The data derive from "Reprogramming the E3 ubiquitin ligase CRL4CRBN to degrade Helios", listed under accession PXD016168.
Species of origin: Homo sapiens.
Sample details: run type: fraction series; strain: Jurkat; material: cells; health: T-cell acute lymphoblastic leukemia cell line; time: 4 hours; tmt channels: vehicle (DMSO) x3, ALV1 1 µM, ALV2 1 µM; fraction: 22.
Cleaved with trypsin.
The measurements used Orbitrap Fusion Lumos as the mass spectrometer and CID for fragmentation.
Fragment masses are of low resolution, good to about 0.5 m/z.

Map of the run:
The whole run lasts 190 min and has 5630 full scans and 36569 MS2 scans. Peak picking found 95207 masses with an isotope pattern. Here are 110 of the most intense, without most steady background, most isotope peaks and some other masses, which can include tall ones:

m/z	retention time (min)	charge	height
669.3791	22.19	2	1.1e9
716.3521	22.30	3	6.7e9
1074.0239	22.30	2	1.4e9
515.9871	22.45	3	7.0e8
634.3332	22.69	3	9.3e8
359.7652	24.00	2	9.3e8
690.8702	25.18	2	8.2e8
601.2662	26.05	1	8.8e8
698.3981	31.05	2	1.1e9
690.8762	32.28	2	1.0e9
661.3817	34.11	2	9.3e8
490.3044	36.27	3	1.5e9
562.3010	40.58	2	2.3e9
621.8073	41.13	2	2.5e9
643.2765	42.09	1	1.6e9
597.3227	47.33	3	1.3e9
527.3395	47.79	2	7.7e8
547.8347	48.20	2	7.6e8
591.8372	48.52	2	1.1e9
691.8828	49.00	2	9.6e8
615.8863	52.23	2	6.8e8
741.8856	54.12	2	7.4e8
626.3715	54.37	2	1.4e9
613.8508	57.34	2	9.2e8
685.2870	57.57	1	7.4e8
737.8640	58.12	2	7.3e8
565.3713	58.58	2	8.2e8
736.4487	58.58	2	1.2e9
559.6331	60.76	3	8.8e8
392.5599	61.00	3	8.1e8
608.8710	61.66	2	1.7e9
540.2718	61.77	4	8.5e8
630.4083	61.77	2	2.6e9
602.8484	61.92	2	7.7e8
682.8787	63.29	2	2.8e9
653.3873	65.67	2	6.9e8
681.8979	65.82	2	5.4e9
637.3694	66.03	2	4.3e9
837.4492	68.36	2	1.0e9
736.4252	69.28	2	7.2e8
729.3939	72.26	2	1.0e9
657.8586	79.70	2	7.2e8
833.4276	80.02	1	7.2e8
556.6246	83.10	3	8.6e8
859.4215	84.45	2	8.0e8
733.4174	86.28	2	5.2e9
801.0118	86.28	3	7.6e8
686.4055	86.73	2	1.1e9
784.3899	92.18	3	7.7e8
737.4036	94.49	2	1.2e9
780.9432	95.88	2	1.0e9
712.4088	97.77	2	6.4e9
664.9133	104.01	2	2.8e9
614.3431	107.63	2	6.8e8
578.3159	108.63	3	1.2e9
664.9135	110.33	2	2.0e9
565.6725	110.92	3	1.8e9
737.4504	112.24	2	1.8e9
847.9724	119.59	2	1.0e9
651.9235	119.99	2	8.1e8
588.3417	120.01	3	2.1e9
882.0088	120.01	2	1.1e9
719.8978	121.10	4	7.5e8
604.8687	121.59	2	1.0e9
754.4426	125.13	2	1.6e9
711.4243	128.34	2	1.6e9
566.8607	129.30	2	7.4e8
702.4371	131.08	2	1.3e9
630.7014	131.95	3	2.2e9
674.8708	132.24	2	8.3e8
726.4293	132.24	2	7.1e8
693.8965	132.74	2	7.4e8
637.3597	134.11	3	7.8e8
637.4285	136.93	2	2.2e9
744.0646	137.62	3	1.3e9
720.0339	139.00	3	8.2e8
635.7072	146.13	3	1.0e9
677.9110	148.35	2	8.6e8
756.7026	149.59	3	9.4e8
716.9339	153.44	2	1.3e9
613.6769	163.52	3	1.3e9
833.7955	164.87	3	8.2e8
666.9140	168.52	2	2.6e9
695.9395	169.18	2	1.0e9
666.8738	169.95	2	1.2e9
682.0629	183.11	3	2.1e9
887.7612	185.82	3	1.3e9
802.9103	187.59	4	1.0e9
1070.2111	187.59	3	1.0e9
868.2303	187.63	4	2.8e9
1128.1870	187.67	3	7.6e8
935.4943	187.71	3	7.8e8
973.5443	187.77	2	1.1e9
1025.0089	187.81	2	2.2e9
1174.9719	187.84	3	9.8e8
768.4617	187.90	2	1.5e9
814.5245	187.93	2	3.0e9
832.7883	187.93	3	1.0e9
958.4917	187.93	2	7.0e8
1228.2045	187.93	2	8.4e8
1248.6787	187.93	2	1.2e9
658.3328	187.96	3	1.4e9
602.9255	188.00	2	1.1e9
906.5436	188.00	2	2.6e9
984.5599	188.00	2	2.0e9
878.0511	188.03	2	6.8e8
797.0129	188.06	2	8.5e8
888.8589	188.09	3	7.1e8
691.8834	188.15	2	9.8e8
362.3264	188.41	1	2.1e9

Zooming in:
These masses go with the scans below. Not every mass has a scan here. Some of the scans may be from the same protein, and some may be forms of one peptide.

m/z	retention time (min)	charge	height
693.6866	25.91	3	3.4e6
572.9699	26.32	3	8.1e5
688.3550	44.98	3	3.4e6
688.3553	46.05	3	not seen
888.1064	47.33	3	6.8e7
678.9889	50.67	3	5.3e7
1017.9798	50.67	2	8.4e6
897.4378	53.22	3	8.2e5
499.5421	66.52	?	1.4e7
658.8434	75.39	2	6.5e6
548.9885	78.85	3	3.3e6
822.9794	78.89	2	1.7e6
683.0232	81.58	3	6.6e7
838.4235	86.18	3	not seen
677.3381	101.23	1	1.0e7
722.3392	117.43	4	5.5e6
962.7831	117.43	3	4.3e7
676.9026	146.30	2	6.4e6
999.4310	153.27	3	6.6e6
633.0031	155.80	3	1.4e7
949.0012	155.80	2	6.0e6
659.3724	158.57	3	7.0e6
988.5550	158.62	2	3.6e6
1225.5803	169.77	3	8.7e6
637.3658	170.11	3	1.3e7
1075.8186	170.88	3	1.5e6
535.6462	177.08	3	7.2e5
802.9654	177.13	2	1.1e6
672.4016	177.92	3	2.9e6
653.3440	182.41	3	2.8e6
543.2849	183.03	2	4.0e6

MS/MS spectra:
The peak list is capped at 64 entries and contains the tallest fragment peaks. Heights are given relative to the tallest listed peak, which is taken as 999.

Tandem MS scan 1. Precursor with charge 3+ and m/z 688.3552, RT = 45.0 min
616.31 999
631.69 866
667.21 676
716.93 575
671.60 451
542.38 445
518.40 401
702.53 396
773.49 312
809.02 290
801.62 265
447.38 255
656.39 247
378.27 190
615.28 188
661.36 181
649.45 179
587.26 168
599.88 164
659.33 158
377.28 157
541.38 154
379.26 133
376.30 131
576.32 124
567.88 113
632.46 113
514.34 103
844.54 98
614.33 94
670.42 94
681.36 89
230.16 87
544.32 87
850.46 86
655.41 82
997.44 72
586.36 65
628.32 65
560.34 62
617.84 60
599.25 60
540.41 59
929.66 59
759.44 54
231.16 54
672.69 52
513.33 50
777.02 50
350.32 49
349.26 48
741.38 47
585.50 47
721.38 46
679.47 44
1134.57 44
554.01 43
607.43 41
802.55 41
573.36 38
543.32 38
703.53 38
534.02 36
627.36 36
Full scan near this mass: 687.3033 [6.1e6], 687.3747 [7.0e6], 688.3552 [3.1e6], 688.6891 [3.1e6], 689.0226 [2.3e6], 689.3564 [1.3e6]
Ion assignments: 376.30 = y1; 447.38 = y2; 518.40 = y3; 702.53 = y5; 801.62 = y6; 929.66 = y7; 534.02 = y8²⁺; 607.43 = y9²⁺; 721.38 = b4; 850.46 = b5; 997.44 = b6; 1134.57 = b7; 567.88 = b7²⁺; 681.36 = b9²⁺; 716.93 = b10²⁺; 773.49 = b11²⁺; 809.02 = b12²⁺; 844.54 = b13²⁺; 631.69 = b8²⁺ or y4; 703.53 = y5 isotope; 802.55 = y6 isotope
Ranking:
#1 (tmt)-AC(cam)MEEM(ox)HQVAIAAK(tmt) (prob. 0.98)
Source protein: Nuclear pore complex protein Nup85 (NUP85, Q9BW27)

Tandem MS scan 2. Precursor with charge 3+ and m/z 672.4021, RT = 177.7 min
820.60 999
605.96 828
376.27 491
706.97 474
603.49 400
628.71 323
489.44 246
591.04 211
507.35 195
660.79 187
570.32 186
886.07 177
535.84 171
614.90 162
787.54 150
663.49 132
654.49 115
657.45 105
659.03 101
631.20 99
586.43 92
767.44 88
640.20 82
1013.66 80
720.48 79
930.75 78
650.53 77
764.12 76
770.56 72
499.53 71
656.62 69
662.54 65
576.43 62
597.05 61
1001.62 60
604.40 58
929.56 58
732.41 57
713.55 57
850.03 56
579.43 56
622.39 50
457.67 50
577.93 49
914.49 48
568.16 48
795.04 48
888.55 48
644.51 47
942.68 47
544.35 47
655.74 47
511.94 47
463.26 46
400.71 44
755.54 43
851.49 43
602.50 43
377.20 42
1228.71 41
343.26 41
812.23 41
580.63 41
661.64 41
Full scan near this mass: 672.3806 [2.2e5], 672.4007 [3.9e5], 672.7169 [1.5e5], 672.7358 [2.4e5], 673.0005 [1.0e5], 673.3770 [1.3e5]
Ion assignments: 376.27 = y1; 489.44 = y2; 603.49 = y3; 787.54 = y5; 644.51 = y11²⁺; 343.26 = b1; 499.53 = b3; 914.49 = b7; 1013.66 = b8; 507.35 = b8²⁺; 535.84 = b9²⁺; 579.43 = b10²⁺; 1228.71 = b11; 614.90 = b11²⁺; 706.97 = b13²⁺; 764.12 = b14²⁺; 820.60 = b15²⁺; 586.43 = y3-NH3; 657.45 = y4-NH3; 770.56 = y5-NH3; 570.32 = b10-H2O²⁺; 605.96 = b11-H2O²⁺; 377.20 = y1 isotope; 604.40 = y3 isotope
Ranking:
#1 (tmt)-LGVTQADVGSALANLK(tmt) (prob. 0.99)
Source protein: POU domain, class 4, transcription factor 1 (POU4F1, Q01851) (or a close relative)

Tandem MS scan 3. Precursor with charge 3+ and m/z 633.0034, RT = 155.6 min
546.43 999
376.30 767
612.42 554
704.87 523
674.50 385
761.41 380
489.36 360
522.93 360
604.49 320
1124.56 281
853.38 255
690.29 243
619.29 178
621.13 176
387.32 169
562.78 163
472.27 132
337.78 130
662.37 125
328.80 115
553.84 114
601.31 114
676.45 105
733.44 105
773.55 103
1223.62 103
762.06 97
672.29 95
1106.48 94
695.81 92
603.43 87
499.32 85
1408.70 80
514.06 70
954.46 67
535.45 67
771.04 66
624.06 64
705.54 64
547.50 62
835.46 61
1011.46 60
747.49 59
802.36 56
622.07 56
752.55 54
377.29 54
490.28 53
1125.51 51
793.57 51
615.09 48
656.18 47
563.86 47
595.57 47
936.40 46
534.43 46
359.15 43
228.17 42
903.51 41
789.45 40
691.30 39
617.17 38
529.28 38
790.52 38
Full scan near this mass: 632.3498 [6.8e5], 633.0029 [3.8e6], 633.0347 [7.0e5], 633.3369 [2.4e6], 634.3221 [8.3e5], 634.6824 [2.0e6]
Ion assignments: 376.30 = y1; 489.36 = y2; 546.43 = y3; 674.50 = y4; 337.78 = y4²⁺; 773.55 = y5; 387.32 = y5²⁺; 522.93 = y8²⁺; 604.49 = y9²⁺; 490.28 = b4; 619.29 = b5; 690.29 = b6; 853.38 = b7; 954.46 = b8; 1011.46 = b9; 1124.56 = b10; 562.78 = b10²⁺; 1223.62 = b11; 612.42 = b11²⁺; 676.45 = b12²⁺; 1408.70 = b13; 514.06 = y8-H2O²⁺; 595.57 = y9-H2O²⁺; 359.15 = b3-H2O; 601.31 = b5-H2O; 672.29 = b6-H2O; 835.46 = b7-H2O; 936.40 = b8-H2O; 1106.48 = b10-H2O; 553.84 = b10-H2O²⁺; 603.43 = b11-H2O²⁺; 662.37 = a6; 472.27 = b4-H2O or y7²⁺; 704.87 = b13²⁺ or y11²⁺; 761.41 = b14²⁺ or y12²⁺; 547.50 = y3 isotope; 691.30 = b6 isotope; 1125.51 = b10 isotope
Ranking:
#1 ESC(cam)LEAYTGIVQGLK(tmt) (prob. 0.99)
Source protein: Importin subunit beta-1 (KPNB1, Q14974)

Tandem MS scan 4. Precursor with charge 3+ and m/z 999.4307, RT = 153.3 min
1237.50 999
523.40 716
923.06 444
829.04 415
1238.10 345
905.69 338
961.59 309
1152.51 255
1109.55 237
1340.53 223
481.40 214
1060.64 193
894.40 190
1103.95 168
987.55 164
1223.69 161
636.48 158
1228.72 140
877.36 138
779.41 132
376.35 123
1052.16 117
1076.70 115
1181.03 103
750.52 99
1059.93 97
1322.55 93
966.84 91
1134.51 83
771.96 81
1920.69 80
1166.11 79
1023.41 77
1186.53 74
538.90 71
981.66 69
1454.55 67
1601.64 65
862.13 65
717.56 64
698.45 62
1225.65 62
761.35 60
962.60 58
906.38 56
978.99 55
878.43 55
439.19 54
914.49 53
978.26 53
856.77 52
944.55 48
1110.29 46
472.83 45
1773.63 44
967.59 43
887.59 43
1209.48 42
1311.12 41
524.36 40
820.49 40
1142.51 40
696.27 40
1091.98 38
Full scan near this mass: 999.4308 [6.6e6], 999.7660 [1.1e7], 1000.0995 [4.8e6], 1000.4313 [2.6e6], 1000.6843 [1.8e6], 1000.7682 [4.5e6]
Ion assignments: 376.35 = y1; 523.40 = y2; 636.48 = y3; 750.52 = y4; 961.59 = y6; 481.40 = y6²⁺; 1076.70 = y7; 538.90 = y7²⁺; 1223.69 = y8; 698.45 = y10²⁺; 771.96 = y11²⁺; 829.04 = y12²⁺; 923.06 = y14²⁺; 987.55 = y15²⁺; 1052.16 = y16²⁺; 1109.55 = y17²⁺; 1166.11 = y18²⁺; 779.41 = b7; 894.40 = b8; 1023.41 = b9; 1152.51 = b10; 1209.48 = b11; 1340.53 = b12; 1454.55 = b13; 1601.64 = b14; 1773.63 = b16; 887.59 = b16²⁺; 1920.69 = b17; 1181.03 = b21²⁺; 1237.50 = b22²⁺; 1311.12 = b23²⁺; 944.55 = y6-NH3; 761.35 = b7-H2O; 877.36 = b8-NH3; 1134.51 = b10-H2O; 1322.55 = b12-H2O; 1228.72 = b22-H2O²⁺; 524.36 = y2 isotope; 962.60 = y6 isotope
Ranking:
#1 YDSGQDLDEEGMNM(ox)GDFDPNNIFK(tmt) (prob. 0.98)
Source protein: DnaJ homolog subfamily C member 7 (DNAJC7, Q99615)

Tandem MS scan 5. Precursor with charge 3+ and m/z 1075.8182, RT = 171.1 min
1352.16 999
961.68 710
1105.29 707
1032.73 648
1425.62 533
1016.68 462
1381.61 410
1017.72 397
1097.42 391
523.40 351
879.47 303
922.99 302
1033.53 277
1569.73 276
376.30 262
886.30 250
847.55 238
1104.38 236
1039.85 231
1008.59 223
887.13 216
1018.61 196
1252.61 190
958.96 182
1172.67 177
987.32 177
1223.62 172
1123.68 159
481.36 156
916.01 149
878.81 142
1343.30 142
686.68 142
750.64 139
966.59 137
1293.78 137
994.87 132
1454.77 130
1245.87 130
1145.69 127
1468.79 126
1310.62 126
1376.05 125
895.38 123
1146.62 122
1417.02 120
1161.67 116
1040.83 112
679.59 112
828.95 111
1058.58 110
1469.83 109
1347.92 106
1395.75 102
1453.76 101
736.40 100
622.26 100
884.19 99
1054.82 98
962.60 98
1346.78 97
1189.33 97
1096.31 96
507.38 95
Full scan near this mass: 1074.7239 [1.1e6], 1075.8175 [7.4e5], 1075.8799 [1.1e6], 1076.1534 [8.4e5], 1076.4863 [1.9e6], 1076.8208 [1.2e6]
Relative to scan 4, this peptide measures about 229.16 Da heavier. Shared peaks include that scan's y1, y2, y4, y6, y6²⁺, y12²⁺ and y14²⁺. Shifted by that mass: scan 4's b7 to 1008.59, b8 to 1123.68, b9 to 1252.61, b10 to 1381.61, b12 to 1569.73.
Ion assignments: 376.30 = y1; 523.40 = y2; 750.64 = y4; 961.68 = y6; 481.36 = y6²⁺; 1395.75 = y10; 828.95 = y12²⁺; 922.99 = y14²⁺; 895.38 = b6; 1008.59 = b7; 1123.68 = b8; 1252.61 = b9; 1381.61 = b10; 1569.73 = b12; 916.01 = b14²⁺; 1352.16 = b22²⁺; 1425.62 = b23²⁺; 847.55 = y5-NH3; 1172.67 = b19-H2O²⁺; 1343.30 = b22-H2O²⁺; 1223.62 = y8 or y19²⁺; 962.60 = y6 isotope
Ranking:
#1 (tmt)-YDSGQDLDEEGMNM(ox)GDFDPNNIFK(tmt) (prob. 0.80)
#2 (tmt)-YDSGQDLDEEGM(ox)NMGDFDPNNIFK(tmt) (prob. 0.15)
These differ only in where the modification sits.
Source protein: DnaJ homolog subfamily C member 7 (DNAJC7, Q99615)

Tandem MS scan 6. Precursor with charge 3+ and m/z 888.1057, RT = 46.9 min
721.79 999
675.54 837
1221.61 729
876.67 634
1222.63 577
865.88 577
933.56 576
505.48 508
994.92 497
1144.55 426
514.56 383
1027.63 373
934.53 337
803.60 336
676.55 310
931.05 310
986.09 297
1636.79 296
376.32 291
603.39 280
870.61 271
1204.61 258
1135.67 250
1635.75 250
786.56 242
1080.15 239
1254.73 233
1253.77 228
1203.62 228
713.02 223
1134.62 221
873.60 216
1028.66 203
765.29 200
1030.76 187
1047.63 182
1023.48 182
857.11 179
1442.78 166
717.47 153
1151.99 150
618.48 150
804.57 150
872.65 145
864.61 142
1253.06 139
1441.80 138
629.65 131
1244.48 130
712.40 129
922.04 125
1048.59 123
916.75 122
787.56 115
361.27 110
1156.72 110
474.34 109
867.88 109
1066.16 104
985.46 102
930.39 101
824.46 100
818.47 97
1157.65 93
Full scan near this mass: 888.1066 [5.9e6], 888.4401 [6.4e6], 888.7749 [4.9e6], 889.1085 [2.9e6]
Ion assignments: 376.32 = y1; 505.48 = y2; 618.48 = y3; 675.54 = y4; 803.60 = y5; 1027.63 = y7; 514.56 = y7²⁺; 1156.72 = y8; 629.65 = y9²⁺; 1441.80 = y11; 721.79 = y11²⁺; 765.29 = y12²⁺; 865.88 = y14²⁺; 1030.76 = y17²⁺; 1151.99 = y19²⁺; 361.27 = b1; 474.34 = b2; 603.39 = b3; 717.47 = b4; 933.56 = b6; 1047.63 = b7; 1134.62 = b8; 1221.61 = b9; 1635.75 = b13; 930.39 = b15²⁺; 994.92 = b16²⁺; 786.56 = y5-NH3; 872.65 = y6-H2O; 873.60 = y6-NH3; 712.40 = y11-H2O²⁺; 1203.62 = b9-H2O; 1204.61 = b9-NH3; 985.46 = b16-H2O²⁺; 818.47 = b5 or b13²⁺; 676.55 = y4 isotope; 787.56 = y5-NH3 isotope; 804.57 = y5 isotope; 934.53 = b6 isotope; 1028.66 = y7 isotope; 1048.59 = b7 isotope; 1157.65 = y8 isotope; 1222.63 = b9 isotope; 1636.79 = b13 isotope
Ranking:
#1 (tmt)-MLENTDNSSPSTEHSQGLEK(tmt) (prob. 0.99)
Source protein: Zinc finger CCCH-type antiviral protein 1-like (ZC3HAV1L, Q96H79)

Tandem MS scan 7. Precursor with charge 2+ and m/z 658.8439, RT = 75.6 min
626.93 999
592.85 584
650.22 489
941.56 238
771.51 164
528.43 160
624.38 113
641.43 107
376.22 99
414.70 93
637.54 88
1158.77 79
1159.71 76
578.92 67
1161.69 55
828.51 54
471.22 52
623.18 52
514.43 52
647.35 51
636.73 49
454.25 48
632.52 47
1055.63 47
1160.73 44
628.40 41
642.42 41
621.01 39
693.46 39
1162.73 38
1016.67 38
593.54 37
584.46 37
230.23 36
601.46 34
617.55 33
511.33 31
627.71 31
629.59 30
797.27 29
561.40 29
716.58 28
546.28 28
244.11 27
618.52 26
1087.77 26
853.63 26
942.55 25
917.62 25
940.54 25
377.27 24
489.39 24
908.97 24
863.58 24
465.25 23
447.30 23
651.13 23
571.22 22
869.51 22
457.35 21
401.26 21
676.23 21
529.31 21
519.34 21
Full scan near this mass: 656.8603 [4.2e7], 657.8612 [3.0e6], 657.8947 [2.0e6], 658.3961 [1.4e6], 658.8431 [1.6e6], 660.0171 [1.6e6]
Ion assignments: 376.22 = y3; 489.39 = y4; 546.28 = y5; 454.25 = b2; 511.33 = b3; 624.38 = b4; 771.51 = b5; 828.51 = b6; 414.70 = b6²⁺; 941.56 = b7; 1055.63 = b8; 528.43 = b8²⁺; 592.85 = b9²⁺; 244.11 = y2-H2O; 471.22 = y4-H2O; 650.22 = prec-H2O²⁺; 377.27 = y3 isotope; 942.55 = b7 isotope
Ranking:
#1 (tmt)-SHGLFGLNEN (prob. 0.99)
Source protein: Zinc finger CCCH-type antiviral protein 1-like (ZC3HAV1L, Q96H79)

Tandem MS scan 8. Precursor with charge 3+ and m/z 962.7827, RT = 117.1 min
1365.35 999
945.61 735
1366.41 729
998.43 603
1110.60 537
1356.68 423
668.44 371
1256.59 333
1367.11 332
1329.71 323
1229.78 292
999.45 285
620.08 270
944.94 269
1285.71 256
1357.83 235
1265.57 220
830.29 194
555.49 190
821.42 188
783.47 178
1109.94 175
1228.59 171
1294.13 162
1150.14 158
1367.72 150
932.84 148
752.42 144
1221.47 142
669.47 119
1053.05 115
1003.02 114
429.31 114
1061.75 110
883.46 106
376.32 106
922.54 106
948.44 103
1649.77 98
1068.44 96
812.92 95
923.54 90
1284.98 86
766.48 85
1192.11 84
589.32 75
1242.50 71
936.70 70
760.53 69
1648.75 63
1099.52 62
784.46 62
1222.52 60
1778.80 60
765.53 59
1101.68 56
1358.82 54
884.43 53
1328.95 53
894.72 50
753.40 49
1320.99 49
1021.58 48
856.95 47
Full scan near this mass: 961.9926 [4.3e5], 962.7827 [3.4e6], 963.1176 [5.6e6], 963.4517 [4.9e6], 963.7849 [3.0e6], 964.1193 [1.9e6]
Ion assignments: 376.32 = y1; 668.44 = y3; 783.47 = y4; 555.49 = y7²⁺; 620.08 = y8²⁺; 1367.72 = y9; 830.29 = y11²⁺; 894.72 = y12²⁺; 944.94 = y13²⁺; 1068.44 = y15²⁺; 1229.78 = y17²⁺; 429.31 = b2; 589.32 = b3; 752.42 = b4; 883.46 = b5; 998.43 = b6; 1099.52 = b7; 1228.59 = b8; 1356.68 = b9; 760.53 = b10²⁺; 1648.75 = b11; 1109.94 = b16²⁺; 765.53 = y4-H2O; 922.54 = y5-NH3; 1021.58 = y6-NH3; 669.47 = y3 isotope; 753.40 = b4 isotope; 784.46 = y4 isotope; 884.43 = b5 isotope; 999.45 = b6 isotope; 1357.83 = b9 isotope
Ranking:
#1 (tmt)-AQC(cam)YMDTEQYEEAVRDYEK(tmt) (prob. 0.99)
Source protein: DnaJ homolog subfamily C member 7 (DNAJC7, Q99615)

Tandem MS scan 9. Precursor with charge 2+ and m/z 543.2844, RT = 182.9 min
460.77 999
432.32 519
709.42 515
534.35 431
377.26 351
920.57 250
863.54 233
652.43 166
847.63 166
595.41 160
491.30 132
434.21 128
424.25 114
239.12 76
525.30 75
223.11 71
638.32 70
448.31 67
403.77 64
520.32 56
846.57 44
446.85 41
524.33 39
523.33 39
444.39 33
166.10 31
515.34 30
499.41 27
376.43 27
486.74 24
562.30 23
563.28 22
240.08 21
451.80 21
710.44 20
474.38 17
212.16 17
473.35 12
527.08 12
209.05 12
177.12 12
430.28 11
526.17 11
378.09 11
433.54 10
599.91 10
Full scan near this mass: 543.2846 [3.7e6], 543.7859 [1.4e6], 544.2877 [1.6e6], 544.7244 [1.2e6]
Ion assignments: 166.10 = y1; 223.11 = y2; 377.26 = y4; 434.21 = y5; 491.30 = y6; 638.32 = y7; 448.31 = b2; 595.41 = b3; 652.43 = b4; 709.42 = b5; 863.54 = b7; 920.57 = b8; 430.28 = b2-H2O; 534.35 = prec-H2O²⁺; 378.09 = y4 isotope; 710.44 = b5 isotope
Ranking:
#1 (tmt)-AFFGGPGGF (prob. 0.99)
Source protein: DnaJ homolog subfamily C member 7 (DNAJC7, Q99615)

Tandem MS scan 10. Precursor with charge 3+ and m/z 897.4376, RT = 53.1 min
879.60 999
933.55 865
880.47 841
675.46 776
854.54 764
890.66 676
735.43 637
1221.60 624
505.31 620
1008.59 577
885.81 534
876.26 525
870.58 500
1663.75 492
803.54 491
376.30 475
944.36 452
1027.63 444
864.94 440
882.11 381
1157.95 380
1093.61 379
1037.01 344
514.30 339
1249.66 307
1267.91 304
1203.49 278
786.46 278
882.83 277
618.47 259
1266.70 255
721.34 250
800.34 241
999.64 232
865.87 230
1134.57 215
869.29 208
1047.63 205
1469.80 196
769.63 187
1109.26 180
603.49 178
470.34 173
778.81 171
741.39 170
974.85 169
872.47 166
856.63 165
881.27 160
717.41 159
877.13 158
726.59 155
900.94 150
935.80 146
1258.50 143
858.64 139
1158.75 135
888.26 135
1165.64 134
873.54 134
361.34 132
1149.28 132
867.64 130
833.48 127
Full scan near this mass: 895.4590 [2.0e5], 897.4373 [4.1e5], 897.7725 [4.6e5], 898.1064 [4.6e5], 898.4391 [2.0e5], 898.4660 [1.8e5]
Ion assignments: 376.30 = y1; 505.31 = y2; 618.47 = y3; 675.46 = y4; 803.54 = y5; 890.66 = y6; 1027.63 = y7; 514.30 = y7²⁺; 1469.80 = y11; 735.43 = y11²⁺; 778.81 = y12²⁺; 879.60 = y14²⁺; 1109.26 = y18²⁺; 1165.64 = y19²⁺; 361.34 = b1; 603.49 = b3; 933.55 = b6; 1047.63 = b7; 1134.57 = b8; 1221.60 = b9; 1663.75 = b13; 900.94 = b14²⁺; 944.36 = b15²⁺; 1008.59 = b16²⁺; 1037.01 = b17²⁺; 1093.61 = b18²⁺; 1157.95 = b19²⁺; 786.46 = y5-NH3; 872.47 = y6-H2O; 726.59 = y11-H2O²⁺; 1203.49 = b9-H2O; 999.64 = b16-H2O²⁺; 1149.28 = b19-H2O²⁺; 717.41 = b4 or b11²⁺
Ranking:
#1 (tmt)-MLENTDNSSPS(fo)TEHSQGLEK(tmt) (prob. 0.45)
#2 (tmt)-MLENTDNSSPST(fo)EHSQGLEK(tmt) (prob. 0.40)
These differ only in where the modification sits.
Source protein: Zinc finger CCCH-type antiviral protein 1-like (ZC3HAV1L, Q96H79)

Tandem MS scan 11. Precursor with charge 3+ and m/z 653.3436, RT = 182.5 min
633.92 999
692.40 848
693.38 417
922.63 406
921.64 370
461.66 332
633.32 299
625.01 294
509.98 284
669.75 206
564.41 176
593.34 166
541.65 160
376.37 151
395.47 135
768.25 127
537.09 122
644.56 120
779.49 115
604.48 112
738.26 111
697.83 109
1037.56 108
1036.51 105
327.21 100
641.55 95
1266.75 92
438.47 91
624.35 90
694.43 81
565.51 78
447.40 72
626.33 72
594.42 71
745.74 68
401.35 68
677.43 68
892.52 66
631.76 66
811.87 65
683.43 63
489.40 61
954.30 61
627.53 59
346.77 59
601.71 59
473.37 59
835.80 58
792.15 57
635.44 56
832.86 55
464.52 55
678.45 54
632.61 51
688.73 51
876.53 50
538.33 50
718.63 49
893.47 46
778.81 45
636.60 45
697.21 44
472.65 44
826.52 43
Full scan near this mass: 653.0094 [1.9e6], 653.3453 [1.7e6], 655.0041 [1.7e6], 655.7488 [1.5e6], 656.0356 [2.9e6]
Ion assignments: 401.35 = y3; 564.41 = y4; 677.43 = y5; 921.64 = y7; 461.66 = y7²⁺; 541.65 = y8²⁺; 633.32 = y10²⁺; 593.34 = b3; 692.40 = b4; 395.47 = b5²⁺; 876.53 = b6; 1036.51 = b7; 697.83 = b10²⁺; 624.35 = y10-H2O²⁺; 509.98 = b7-H2O²⁺; 826.52 = b12-H2O²⁺; 565.51 = y4 isotope; 594.42 = b3 isotope; 693.38 = b4 isotope
Ranking:
#1 (tmt)-SEM(ox)VPSC(cam)PFIYIIR via the M+1 peak (prob. 0.99)
Source protein: Nuclear pore complex protein Nup85 (NUP85, Q9BW27)

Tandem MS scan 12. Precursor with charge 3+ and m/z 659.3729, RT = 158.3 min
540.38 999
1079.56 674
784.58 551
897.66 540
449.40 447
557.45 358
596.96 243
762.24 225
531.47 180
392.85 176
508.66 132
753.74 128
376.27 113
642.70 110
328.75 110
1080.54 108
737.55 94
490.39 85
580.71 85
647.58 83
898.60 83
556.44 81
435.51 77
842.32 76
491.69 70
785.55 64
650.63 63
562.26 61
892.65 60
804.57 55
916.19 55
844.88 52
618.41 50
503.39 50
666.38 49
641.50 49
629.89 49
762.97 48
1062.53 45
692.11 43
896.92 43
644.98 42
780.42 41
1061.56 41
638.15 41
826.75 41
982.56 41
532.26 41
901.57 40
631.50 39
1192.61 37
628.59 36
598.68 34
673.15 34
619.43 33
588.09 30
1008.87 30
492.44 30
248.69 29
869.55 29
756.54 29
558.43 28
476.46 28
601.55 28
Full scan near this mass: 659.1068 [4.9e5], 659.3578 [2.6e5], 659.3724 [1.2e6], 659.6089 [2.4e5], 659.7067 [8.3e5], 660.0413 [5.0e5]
Ion assignments: 503.39 = y4; 666.38 = y5; 780.42 = y6; 982.56 = y8; 491.69 = y8²⁺; 1079.56 = y9; 540.38 = y9²⁺; 1192.61 = y10; 596.96 = y10²⁺; 557.45 = b3; 328.75 = b4²⁺; 784.58 = b5; 392.85 = b5²⁺; 897.66 = b6; 449.40 = b6²⁺; 737.55 = b11²⁺; 901.57 = b14²⁺; 531.47 = y9-H2O²⁺; 558.43 = b3 isotope; 898.60 = b6 isotope; 1080.54 = y9 isotope
Ranking:
#1 (tmt)-TLLVQLPDSNYNTLR (prob. 0.99)
Source protein: GEM-interacting protein (GMIP, Q9P107)

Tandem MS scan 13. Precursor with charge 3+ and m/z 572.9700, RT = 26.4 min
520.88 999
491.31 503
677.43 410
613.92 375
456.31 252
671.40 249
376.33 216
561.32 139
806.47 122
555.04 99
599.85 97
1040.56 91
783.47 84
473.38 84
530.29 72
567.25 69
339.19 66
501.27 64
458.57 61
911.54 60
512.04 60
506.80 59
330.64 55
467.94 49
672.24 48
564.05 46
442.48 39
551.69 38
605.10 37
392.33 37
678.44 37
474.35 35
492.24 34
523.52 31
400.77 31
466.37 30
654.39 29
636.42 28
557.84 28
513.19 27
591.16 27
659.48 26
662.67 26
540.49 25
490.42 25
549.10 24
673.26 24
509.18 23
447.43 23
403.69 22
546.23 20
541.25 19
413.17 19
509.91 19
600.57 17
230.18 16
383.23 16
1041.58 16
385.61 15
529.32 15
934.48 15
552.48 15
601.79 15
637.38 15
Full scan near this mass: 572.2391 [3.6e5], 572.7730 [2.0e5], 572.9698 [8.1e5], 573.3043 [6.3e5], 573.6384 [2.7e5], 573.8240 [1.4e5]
Ion assignments: 376.33 = y1; 491.31 = y2; 677.43 = y3; 806.47 = y4; 934.48 = y5; 467.94 = y5²⁺; 466.37 = b2; 654.39 = b4; 783.47 = b5; 392.33 = b5²⁺; 911.54 = b6; 456.31 = b6²⁺; 1040.56 = b7; 520.88 = b7²⁺; 613.92 = b8²⁺; 671.40 = b9²⁺; 473.38 = y2-H2O; 659.48 = y3-H2O; 636.42 = b4-H2O; 492.24 = y2 isotope; 637.38 = b4-H2O isotope; 678.44 = y3 isotope; 1041.58 = b7 isotope
Ranking:
#1 (tmt)-HVTSEQEWDK(tmt) (prob. 0.99)
Source protein: Squalene synthase (FDFT1, P37268)

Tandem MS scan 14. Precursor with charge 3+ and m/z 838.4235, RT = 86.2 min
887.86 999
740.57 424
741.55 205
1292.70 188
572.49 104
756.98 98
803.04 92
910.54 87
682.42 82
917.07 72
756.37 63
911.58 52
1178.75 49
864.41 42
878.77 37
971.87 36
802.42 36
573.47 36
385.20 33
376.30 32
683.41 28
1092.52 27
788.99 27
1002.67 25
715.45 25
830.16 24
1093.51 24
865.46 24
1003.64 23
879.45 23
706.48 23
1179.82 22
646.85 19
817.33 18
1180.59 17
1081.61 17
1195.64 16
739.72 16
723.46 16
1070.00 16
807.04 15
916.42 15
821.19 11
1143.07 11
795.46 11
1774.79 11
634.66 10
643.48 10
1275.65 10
Ion assignments: 376.30 = y1; 572.49 = y3; 643.48 = y4; 740.57 = y5; 1002.67 = y7; 802.42 = y12²⁺; 682.42 = b4; 795.46 = b5; 910.54 = b6; 756.37 = b11²⁺; 830.16 = b12²⁺; 887.86 = b13²⁺; 573.47 = y3 isotope; 683.41 = b4 isotope; 741.55 = y5 isotope; 911.58 = b6 isotope
Ranking:
#1 (tmt)-SYSDLDSNREDFDPAPVK(tmt) (prob. 0.99)
Source protein: Peroxisome proliferator-activated receptor gamma coactivator-related protein 1 (PPRC1, Q5VV67)

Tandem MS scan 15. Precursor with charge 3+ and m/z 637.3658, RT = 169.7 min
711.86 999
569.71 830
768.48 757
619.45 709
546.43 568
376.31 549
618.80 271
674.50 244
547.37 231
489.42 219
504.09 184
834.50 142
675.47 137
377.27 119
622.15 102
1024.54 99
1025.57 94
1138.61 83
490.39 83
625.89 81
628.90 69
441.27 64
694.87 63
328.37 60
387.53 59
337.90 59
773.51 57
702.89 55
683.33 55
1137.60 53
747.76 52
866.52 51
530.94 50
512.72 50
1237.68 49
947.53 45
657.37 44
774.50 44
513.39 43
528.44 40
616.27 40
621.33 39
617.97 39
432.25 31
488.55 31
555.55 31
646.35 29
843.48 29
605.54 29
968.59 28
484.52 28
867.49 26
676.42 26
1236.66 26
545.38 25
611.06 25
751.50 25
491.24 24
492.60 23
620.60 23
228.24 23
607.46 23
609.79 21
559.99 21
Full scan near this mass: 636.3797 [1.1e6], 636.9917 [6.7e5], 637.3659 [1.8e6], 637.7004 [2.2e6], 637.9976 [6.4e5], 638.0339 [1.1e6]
Compared with scan 3, this peptide measures about 13.09 Da heavier. Shared peaks include that scan's y1, y2, y3, y4, y4²⁺ and y5. Moved by the same mass, divided by the ion's charge: that scan's b7 to 866.52 (b5 here), b9 to 1024.54 (b7 here), b10 to 1137.60 (b8 here), b10²⁺ to 569.71 (b8²⁺ here), b11 to 1236.66 (b9 here).
Ion assignments: 376.31 = y1; 489.42 = y2; 546.43 = y3; 674.50 = y4; 337.90 = y4²⁺; 773.51 = y5; 866.52 = b5; 1024.54 = b7; 1137.60 = b8; 569.71 = b8²⁺; 1236.66 = b9; 618.80 = b9²⁺; 711.86 = b11²⁺; 528.44 = y3-H2O; 377.27 = y1 isotope; 490.39 = y2 isotope; 547.37 = y3 isotope; 675.47 = y4 isotope; 867.49 = b5 isotope
Ranking:
#1 (tmt)-C(cam)LEAYTGIVQGLK(tmt) (prob. 0.99)
Source protein: Importin subunit beta-1 (KPNB1, Q14974)

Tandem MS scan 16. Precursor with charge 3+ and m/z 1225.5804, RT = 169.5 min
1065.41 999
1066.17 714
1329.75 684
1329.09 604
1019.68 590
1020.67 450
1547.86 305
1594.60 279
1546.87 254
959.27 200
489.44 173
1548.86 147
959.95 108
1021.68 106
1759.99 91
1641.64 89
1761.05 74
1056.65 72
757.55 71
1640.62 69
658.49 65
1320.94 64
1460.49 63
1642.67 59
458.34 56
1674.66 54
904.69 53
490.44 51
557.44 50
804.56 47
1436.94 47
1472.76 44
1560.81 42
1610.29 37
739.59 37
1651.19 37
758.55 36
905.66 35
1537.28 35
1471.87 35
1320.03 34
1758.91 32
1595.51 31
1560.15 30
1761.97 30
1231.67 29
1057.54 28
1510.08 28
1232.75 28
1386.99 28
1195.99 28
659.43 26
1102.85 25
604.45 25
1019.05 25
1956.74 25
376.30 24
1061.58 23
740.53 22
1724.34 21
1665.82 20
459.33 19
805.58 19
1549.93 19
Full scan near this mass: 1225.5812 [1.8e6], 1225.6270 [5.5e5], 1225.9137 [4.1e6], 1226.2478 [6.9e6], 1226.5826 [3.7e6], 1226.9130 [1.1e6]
Ion assignments: 376.30 = y1; 489.44 = y2; 604.45 = y3; 804.56 = y5; 1061.58 = y8; 959.27 = y14²⁺; 1065.41 = y16²⁺; 1329.09 = y21²⁺; 458.34 = b2; 557.44 = b3; 658.49 = b4; 757.55 = b5; 904.69 = b6; 1019.68 = b7; 1231.67 = b9; 1546.87 = b12; 1758.91 = b14; 1102.85 = b17²⁺; 739.59 = b5-H2O; 1641.64 = b27-H2O²⁺ or b27-NH3²⁺; 459.33 = b2 isotope; 490.44 = y2 isotope; 659.43 = b4 isotope; 740.53 = b5-H2O isotope; 758.55 = b5 isotope; 805.58 = y5 isotope; 905.66 = b6 isotope; 1020.67 = b7 isotope; 1232.75 = b9 isotope; 1547.86 = b12 isotope
Ranking:
#1 (tmt)-VEVTVFDPDSLDPDRC(cam)ESC(cam)YGAEAEDIK(tmt) (prob. 0.99)
Source protein: Endoplasmic reticulum-Golgi intermediate compartment protein 3 (ERGIC3, Q9Y282)

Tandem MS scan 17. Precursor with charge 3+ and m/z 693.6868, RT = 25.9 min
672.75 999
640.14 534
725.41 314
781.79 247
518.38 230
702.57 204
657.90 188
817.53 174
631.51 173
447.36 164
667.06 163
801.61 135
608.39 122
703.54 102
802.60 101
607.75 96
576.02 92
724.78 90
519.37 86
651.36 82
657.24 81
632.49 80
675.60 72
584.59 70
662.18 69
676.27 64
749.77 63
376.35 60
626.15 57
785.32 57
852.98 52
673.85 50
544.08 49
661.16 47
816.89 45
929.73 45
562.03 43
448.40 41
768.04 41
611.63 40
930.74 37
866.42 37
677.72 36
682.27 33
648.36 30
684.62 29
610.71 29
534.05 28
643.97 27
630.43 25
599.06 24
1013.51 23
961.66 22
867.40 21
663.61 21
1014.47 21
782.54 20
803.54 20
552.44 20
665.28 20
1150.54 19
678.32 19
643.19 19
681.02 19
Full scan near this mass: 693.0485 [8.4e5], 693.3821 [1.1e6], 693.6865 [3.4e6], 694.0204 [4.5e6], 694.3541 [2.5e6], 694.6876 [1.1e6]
Compared with scan 1, this peptide measures about 15.99 Da heavier. The peaks in common include scan 1's y1, y2, y3, y5, y6, y7, y8²⁺ and y9²⁺. Moved by the same mass, divided by the ion's charge: that scan's b5 to 866.42, b6 to 1013.51, b7 to 1150.54, b7²⁺ to 576.02, b10²⁺ to 724.78.
Ion assignments: 376.35 = y1; 447.36 = y2; 518.38 = y3; 631.51 = y4; 702.57 = y5; 801.61 = y6; 929.73 = y7; 534.05 = y8²⁺; 607.75 = y9²⁺; 608.39 = b3; 866.42 = b5; 1013.51 = b6; 1150.54 = b7; 576.02 = b7²⁺; 640.14 = b8²⁺; 724.78 = b10²⁺; 781.79 = b11²⁺; 816.89 = b12²⁺; 448.40 = y2 isotope; 519.37 = y3 isotope; 632.49 = y4 isotope; 703.54 = y5 isotope; 867.40 = b5 isotope
Ranking:
#1 (tmt)-AC(cam)M(ox)EEM(ox)HQVAIAAK(tmt) (prob. 0.99)
Source protein: Nuclear pore complex protein Nup85 (NUP85, Q9BW27)

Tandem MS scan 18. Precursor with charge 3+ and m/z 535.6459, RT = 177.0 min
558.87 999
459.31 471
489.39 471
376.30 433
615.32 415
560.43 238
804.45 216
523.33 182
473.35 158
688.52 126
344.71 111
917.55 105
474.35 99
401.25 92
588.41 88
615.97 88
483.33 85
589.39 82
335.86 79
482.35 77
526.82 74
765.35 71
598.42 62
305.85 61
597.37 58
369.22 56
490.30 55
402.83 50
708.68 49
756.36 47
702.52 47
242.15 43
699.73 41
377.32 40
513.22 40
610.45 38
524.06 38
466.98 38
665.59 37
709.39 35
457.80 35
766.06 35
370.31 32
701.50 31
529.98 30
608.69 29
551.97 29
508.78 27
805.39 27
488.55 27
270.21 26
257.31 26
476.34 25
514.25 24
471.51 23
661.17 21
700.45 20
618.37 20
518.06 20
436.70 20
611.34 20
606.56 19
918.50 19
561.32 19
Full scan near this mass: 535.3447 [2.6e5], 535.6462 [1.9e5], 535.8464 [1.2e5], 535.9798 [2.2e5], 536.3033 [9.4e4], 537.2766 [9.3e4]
Ion assignments: 376.30 = y1; 489.39 = y2; 560.43 = y3; 688.52 = y4; 344.71 = y4²⁺; 401.25 = y5²⁺; 618.37 = b4; 804.45 = b5; 402.83 = b5²⁺; 917.55 = b6; 459.31 = b6²⁺; 523.33 = b7²⁺; 558.87 = b8²⁺; 615.32 = b9²⁺; 377.32 = y1 isotope; 490.30 = y2 isotope; 561.32 = y3 isotope; 805.39 = b5 isotope; 918.50 = b6 isotope
Ranking:
#1 (tmt)-MADAWIQAIK(tmt) (prob. 0.99)
Source protein: Alpha-1,6-mannosylglycoprotein 6-beta-N-acetylglucosaminyltransferase A (MGAT5, Q09328)

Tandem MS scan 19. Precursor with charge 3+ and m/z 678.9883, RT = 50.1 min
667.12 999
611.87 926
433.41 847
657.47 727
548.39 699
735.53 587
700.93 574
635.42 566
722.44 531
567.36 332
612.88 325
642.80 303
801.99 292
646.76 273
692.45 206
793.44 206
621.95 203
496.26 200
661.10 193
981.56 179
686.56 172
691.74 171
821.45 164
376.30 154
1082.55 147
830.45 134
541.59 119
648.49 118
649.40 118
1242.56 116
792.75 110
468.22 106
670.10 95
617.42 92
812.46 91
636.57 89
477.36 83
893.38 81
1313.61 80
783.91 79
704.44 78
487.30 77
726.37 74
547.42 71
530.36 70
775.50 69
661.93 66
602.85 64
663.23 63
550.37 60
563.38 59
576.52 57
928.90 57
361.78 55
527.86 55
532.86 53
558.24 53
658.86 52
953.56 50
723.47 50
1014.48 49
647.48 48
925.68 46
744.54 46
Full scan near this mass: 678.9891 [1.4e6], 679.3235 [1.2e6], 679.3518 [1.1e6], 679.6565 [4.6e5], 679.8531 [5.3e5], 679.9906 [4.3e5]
Ion assignments: 376.30 = y1; 433.41 = y2; 548.39 = y3; 635.42 = y4; 722.44 = y5; 361.78 = y5²⁺; 477.36 = y7²⁺; 527.86 = y8²⁺; 563.38 = b3; 692.45 = b4; 821.45 = b5; 981.56 = b6; 1082.55 = b7; 1242.56 = b8; 621.95 = b8²⁺; 1313.61 = b9; 657.47 = b9²⁺; 700.93 = b10²⁺; 744.54 = b11²⁺; 801.99 = b12²⁺; 830.45 = b13²⁺; 530.36 = y3-H2O; 617.42 = y4-H2O; 704.44 = y5-H2O; 775.50 = y6-H2O; 532.86 = b7-H2O²⁺; 648.49 = b9-H2O²⁺; 735.53 = b11-H2O²⁺; 636.57 = y4 isotope; 723.47 = y5 isotope
Ranking:
#1 (tmt)-YGLEEC(cam)TC(cam)ASSDGK(tmt) (prob. 0.99)
Source protein: Disintegrin and metalloproteinase domain-containing protein 10 (ADAM10, O14672)

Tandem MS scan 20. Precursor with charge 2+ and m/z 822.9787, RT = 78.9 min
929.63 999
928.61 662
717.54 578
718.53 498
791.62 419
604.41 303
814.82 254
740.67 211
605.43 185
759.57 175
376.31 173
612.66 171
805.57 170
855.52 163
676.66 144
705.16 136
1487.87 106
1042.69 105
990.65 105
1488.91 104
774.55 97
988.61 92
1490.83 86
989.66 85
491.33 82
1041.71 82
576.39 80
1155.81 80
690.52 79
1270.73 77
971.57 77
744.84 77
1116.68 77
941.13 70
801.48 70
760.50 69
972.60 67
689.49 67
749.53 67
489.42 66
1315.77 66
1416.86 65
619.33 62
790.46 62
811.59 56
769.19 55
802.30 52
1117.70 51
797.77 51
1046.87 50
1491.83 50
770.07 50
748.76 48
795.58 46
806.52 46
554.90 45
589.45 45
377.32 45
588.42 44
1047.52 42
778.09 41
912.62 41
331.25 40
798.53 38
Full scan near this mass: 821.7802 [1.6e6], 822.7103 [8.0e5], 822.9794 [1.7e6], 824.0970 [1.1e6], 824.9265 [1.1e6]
Ion assignments: 376.31 = y1; 589.45 = y3; 928.61 = y6; 1041.71 = y7; 331.25 = b1; 491.33 = b2; 604.41 = b3; 576.39 = a3; 689.49 = a4; 717.54 = y4 or b4; 814.82 = prec-NH3²⁺; 377.32 = y1 isotope
Ranking:
#1 (tmt)-TC(cam)LIPNQNVK(tmt) (prob. 0.99)
Source protein: Chondroitin sulfate synthase 1 (CHSY1, Q86X52)

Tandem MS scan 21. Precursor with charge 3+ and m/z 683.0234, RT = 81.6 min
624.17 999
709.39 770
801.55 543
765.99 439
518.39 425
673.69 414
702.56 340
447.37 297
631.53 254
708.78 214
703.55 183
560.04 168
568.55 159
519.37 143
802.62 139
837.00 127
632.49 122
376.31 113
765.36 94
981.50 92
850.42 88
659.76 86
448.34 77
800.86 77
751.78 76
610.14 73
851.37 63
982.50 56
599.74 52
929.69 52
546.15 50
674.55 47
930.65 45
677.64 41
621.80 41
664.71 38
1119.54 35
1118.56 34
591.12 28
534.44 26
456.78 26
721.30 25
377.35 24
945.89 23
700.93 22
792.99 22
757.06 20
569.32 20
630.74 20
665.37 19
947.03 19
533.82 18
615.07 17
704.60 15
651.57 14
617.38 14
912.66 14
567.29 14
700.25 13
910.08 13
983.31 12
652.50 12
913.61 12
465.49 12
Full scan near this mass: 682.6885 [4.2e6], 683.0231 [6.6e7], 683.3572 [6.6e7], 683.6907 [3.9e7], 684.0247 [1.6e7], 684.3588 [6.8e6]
Compared with scan 1, this peptide measures about 16.00 Da lighter. Shared peaks include that scan's b4, b5, y1, y2, y3, y5, y6 and y7. Moved by the same mass, divided by the ion's charge: that scan's b6 to 981.50, b7 to 1118.56, b7²⁺ to 560.04, b9²⁺ to 673.69, b10²⁺ to 708.78.
Ion assignments: 376.31 = y1; 447.37 = y2; 518.39 = y3; 631.53 = y4; 702.56 = y5; 801.55 = y6; 929.69 = y7; 721.30 = b4; 850.42 = b5; 981.50 = b6; 1118.56 = b7; 560.04 = b7²⁺; 624.17 = b8²⁺; 673.69 = b9²⁺; 708.78 = b10²⁺; 765.36 = b11²⁺; 800.86 = b12²⁺; 377.35 = y1 isotope; 448.34 = y2 isotope; 519.37 = y3 isotope; 632.49 = y4 isotope; 703.55 = y5 isotope; 802.62 = y6 isotope; 982.50 = b6 isotope
Ranking:
#1 (tmt)-AC(cam)MEEMHQVAIAAK(tmt) (prob. 0.99)
Source protein: Nuclear pore complex protein Nup85 (NUP85, Q9BW27)

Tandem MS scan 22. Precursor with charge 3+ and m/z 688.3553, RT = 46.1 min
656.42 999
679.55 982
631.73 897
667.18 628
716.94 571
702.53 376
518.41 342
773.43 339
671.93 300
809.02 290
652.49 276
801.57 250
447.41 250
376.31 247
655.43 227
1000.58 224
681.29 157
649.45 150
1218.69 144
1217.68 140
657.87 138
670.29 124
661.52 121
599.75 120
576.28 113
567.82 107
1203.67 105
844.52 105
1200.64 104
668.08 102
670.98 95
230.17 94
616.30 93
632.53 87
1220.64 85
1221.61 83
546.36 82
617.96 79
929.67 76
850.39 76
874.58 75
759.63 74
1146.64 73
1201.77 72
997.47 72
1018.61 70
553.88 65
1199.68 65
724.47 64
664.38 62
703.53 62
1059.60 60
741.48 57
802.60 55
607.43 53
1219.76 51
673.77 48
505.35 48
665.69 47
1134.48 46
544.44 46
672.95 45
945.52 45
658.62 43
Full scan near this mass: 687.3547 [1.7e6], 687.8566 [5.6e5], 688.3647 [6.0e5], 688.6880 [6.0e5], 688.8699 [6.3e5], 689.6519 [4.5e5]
Same precursor as scan 1. Recurring here: that scan's b13²⁺, y1, y2, y3, y5, y6, y7 and y9²⁺.
Ion assignments: 376.31 = y1; 447.41 = y2; 518.41 = y3; 702.53 = y5; 801.57 = y6; 929.67 = y7; 607.43 = y9²⁺; 671.93 = y10²⁺; 850.39 = b5; 997.47 = b6; 1134.48 = b7; 567.82 = b7²⁺; 631.73 = b8²⁺; 681.29 = b9²⁺; 716.94 = b10²⁺; 773.43 = b11²⁺; 809.02 = b12²⁺; 844.52 = b13²⁺; 703.53 = y5 isotope; 802.60 = y6 isotope
Ranking:
#1 (tmt)-AC(cam)MEEM(ox)HQVAIAAK(tmt) (prob. 0.98)
Source protein: Nuclear pore complex protein Nup85 (NUP85, Q9BW27)

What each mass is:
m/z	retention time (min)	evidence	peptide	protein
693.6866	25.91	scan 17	(tmt)-AC(cam)M(ox)EEM(ox)HQVAIAAK(tmt)	NUP85
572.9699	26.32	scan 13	(tmt)-HVTSEQEWDK(tmt)	FDFT1
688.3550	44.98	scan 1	(tmt)-AC(cam)MEEM(ox)HQVAIAAK(tmt)	NUP85
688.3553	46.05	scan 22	(tmt)-AC(cam)MEEM(ox)HQVAIAAK(tmt)	NUP85
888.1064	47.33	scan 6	(tmt)-MLENTDNSSPSTEHSQGLEK(tmt)	ZC3HAV1L
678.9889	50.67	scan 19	(tmt)-YGLEEC(cam)TC(cam)ASSDGK(tmt)	ADAM10
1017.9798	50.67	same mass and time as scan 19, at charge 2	(tmt)-YGLEEC(cam)TC(cam)ASSDGK(tmt)	ADAM10
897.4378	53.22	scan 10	(tmt)-MLENTDNSSPS(fo)TEHSQGLEK(tmt) (site uncertain)	ZC3HAV1L
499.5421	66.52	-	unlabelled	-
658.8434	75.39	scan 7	(tmt)-SHGLFGLNEN	ZC3HAV1L
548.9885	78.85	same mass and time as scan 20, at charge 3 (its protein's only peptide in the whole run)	(tmt)-TC(cam)LIPNQNVK(tmt)	CHSY1 (rests on one peptide)
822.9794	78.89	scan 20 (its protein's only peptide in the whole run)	(tmt)-TC(cam)LIPNQNVK(tmt)	CHSY1 (rests on one peptide)
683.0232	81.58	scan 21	(tmt)-AC(cam)MEEMHQVAIAAK(tmt)	NUP85
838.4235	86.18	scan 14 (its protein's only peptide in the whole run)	(tmt)-SYSDLDSNREDFDPAPVK(tmt)	PPRC1 (rests on one peptide)
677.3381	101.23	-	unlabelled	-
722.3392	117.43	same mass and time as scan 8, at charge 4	(tmt)-AQC(cam)YMDTEQYEEAVRDYEK(tmt)	DNAJC7
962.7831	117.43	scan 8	(tmt)-AQC(cam)YMDTEQYEEAVRDYEK(tmt)	DNAJC7
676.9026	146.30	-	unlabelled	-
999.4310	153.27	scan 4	YDSGQDLDEEGMNM(ox)GDFDPNNIFK(tmt)	DNAJC7
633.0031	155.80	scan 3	ESC(cam)LEAYTGIVQGLK(tmt)	KPNB1
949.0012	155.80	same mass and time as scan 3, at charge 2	ESC(cam)LEAYTGIVQGLK(tmt)	KPNB1
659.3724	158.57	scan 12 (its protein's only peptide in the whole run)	(tmt)-TLLVQLPDSNYNTLR	GMIP (rests on one peptide)
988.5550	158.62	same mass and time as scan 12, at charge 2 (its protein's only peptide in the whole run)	(tmt)-TLLVQLPDSNYNTLR	GMIP (rests on one peptide)
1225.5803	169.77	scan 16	(tmt)-VEVTVFDPDSLDPDRC(cam)ESC(cam)YGAEAEDIK(tmt)	ERGIC3
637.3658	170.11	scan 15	(tmt)-C(cam)LEAYTGIVQGLK(tmt)	KPNB1
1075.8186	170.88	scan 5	(tmt)-YDSGQDLDEEGMNM(ox)GDFDPNNIFK(tmt) (site uncertain)	DNAJC7
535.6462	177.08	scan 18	(tmt)-MADAWIQAIK(tmt)	MGAT5
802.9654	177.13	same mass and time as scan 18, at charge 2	(tmt)-MADAWIQAIK(tmt)	MGAT5
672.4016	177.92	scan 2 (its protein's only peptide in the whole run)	(tmt)-LGVTQADVGSALANLK(tmt)	POU4F1 (or a close relative) (rests on one peptide)
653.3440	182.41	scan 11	(tmt)-SEM(ox)VPSC(cam)PFIYIIR via the M+1 peak	NUP85
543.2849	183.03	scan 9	(tmt)-AFFGGPGGF	DNAJC7

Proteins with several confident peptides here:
- Scans 1, 11, 17, 21 and 22: 2 peptides of Nuclear pore complex protein Nup85 (NUP85, Q9BW27). These scans cover residues 45-58 and 111-124 of its 656 residues.
- Scans 3 and 15: 2 peptides of Importin subunit beta-1 (KPNB1, Q14974). These scans cover residues 763-777 of its 876 residues.
- Scans 4, 5, 8 and 9: 3 peptides of DnaJ homolog subfamily C member 7 (DNAJC7, Q99615). These scans cover residues 335-353 and 447-479 of its 494 residues.
- Scans 6, 7 and 10: 2 peptides of Zinc finger CCCH-type antiviral protein 1-like (ZC3HAV1L, Q96H79). These scans cover residues 142-151 and 249-268 of its 300 residues.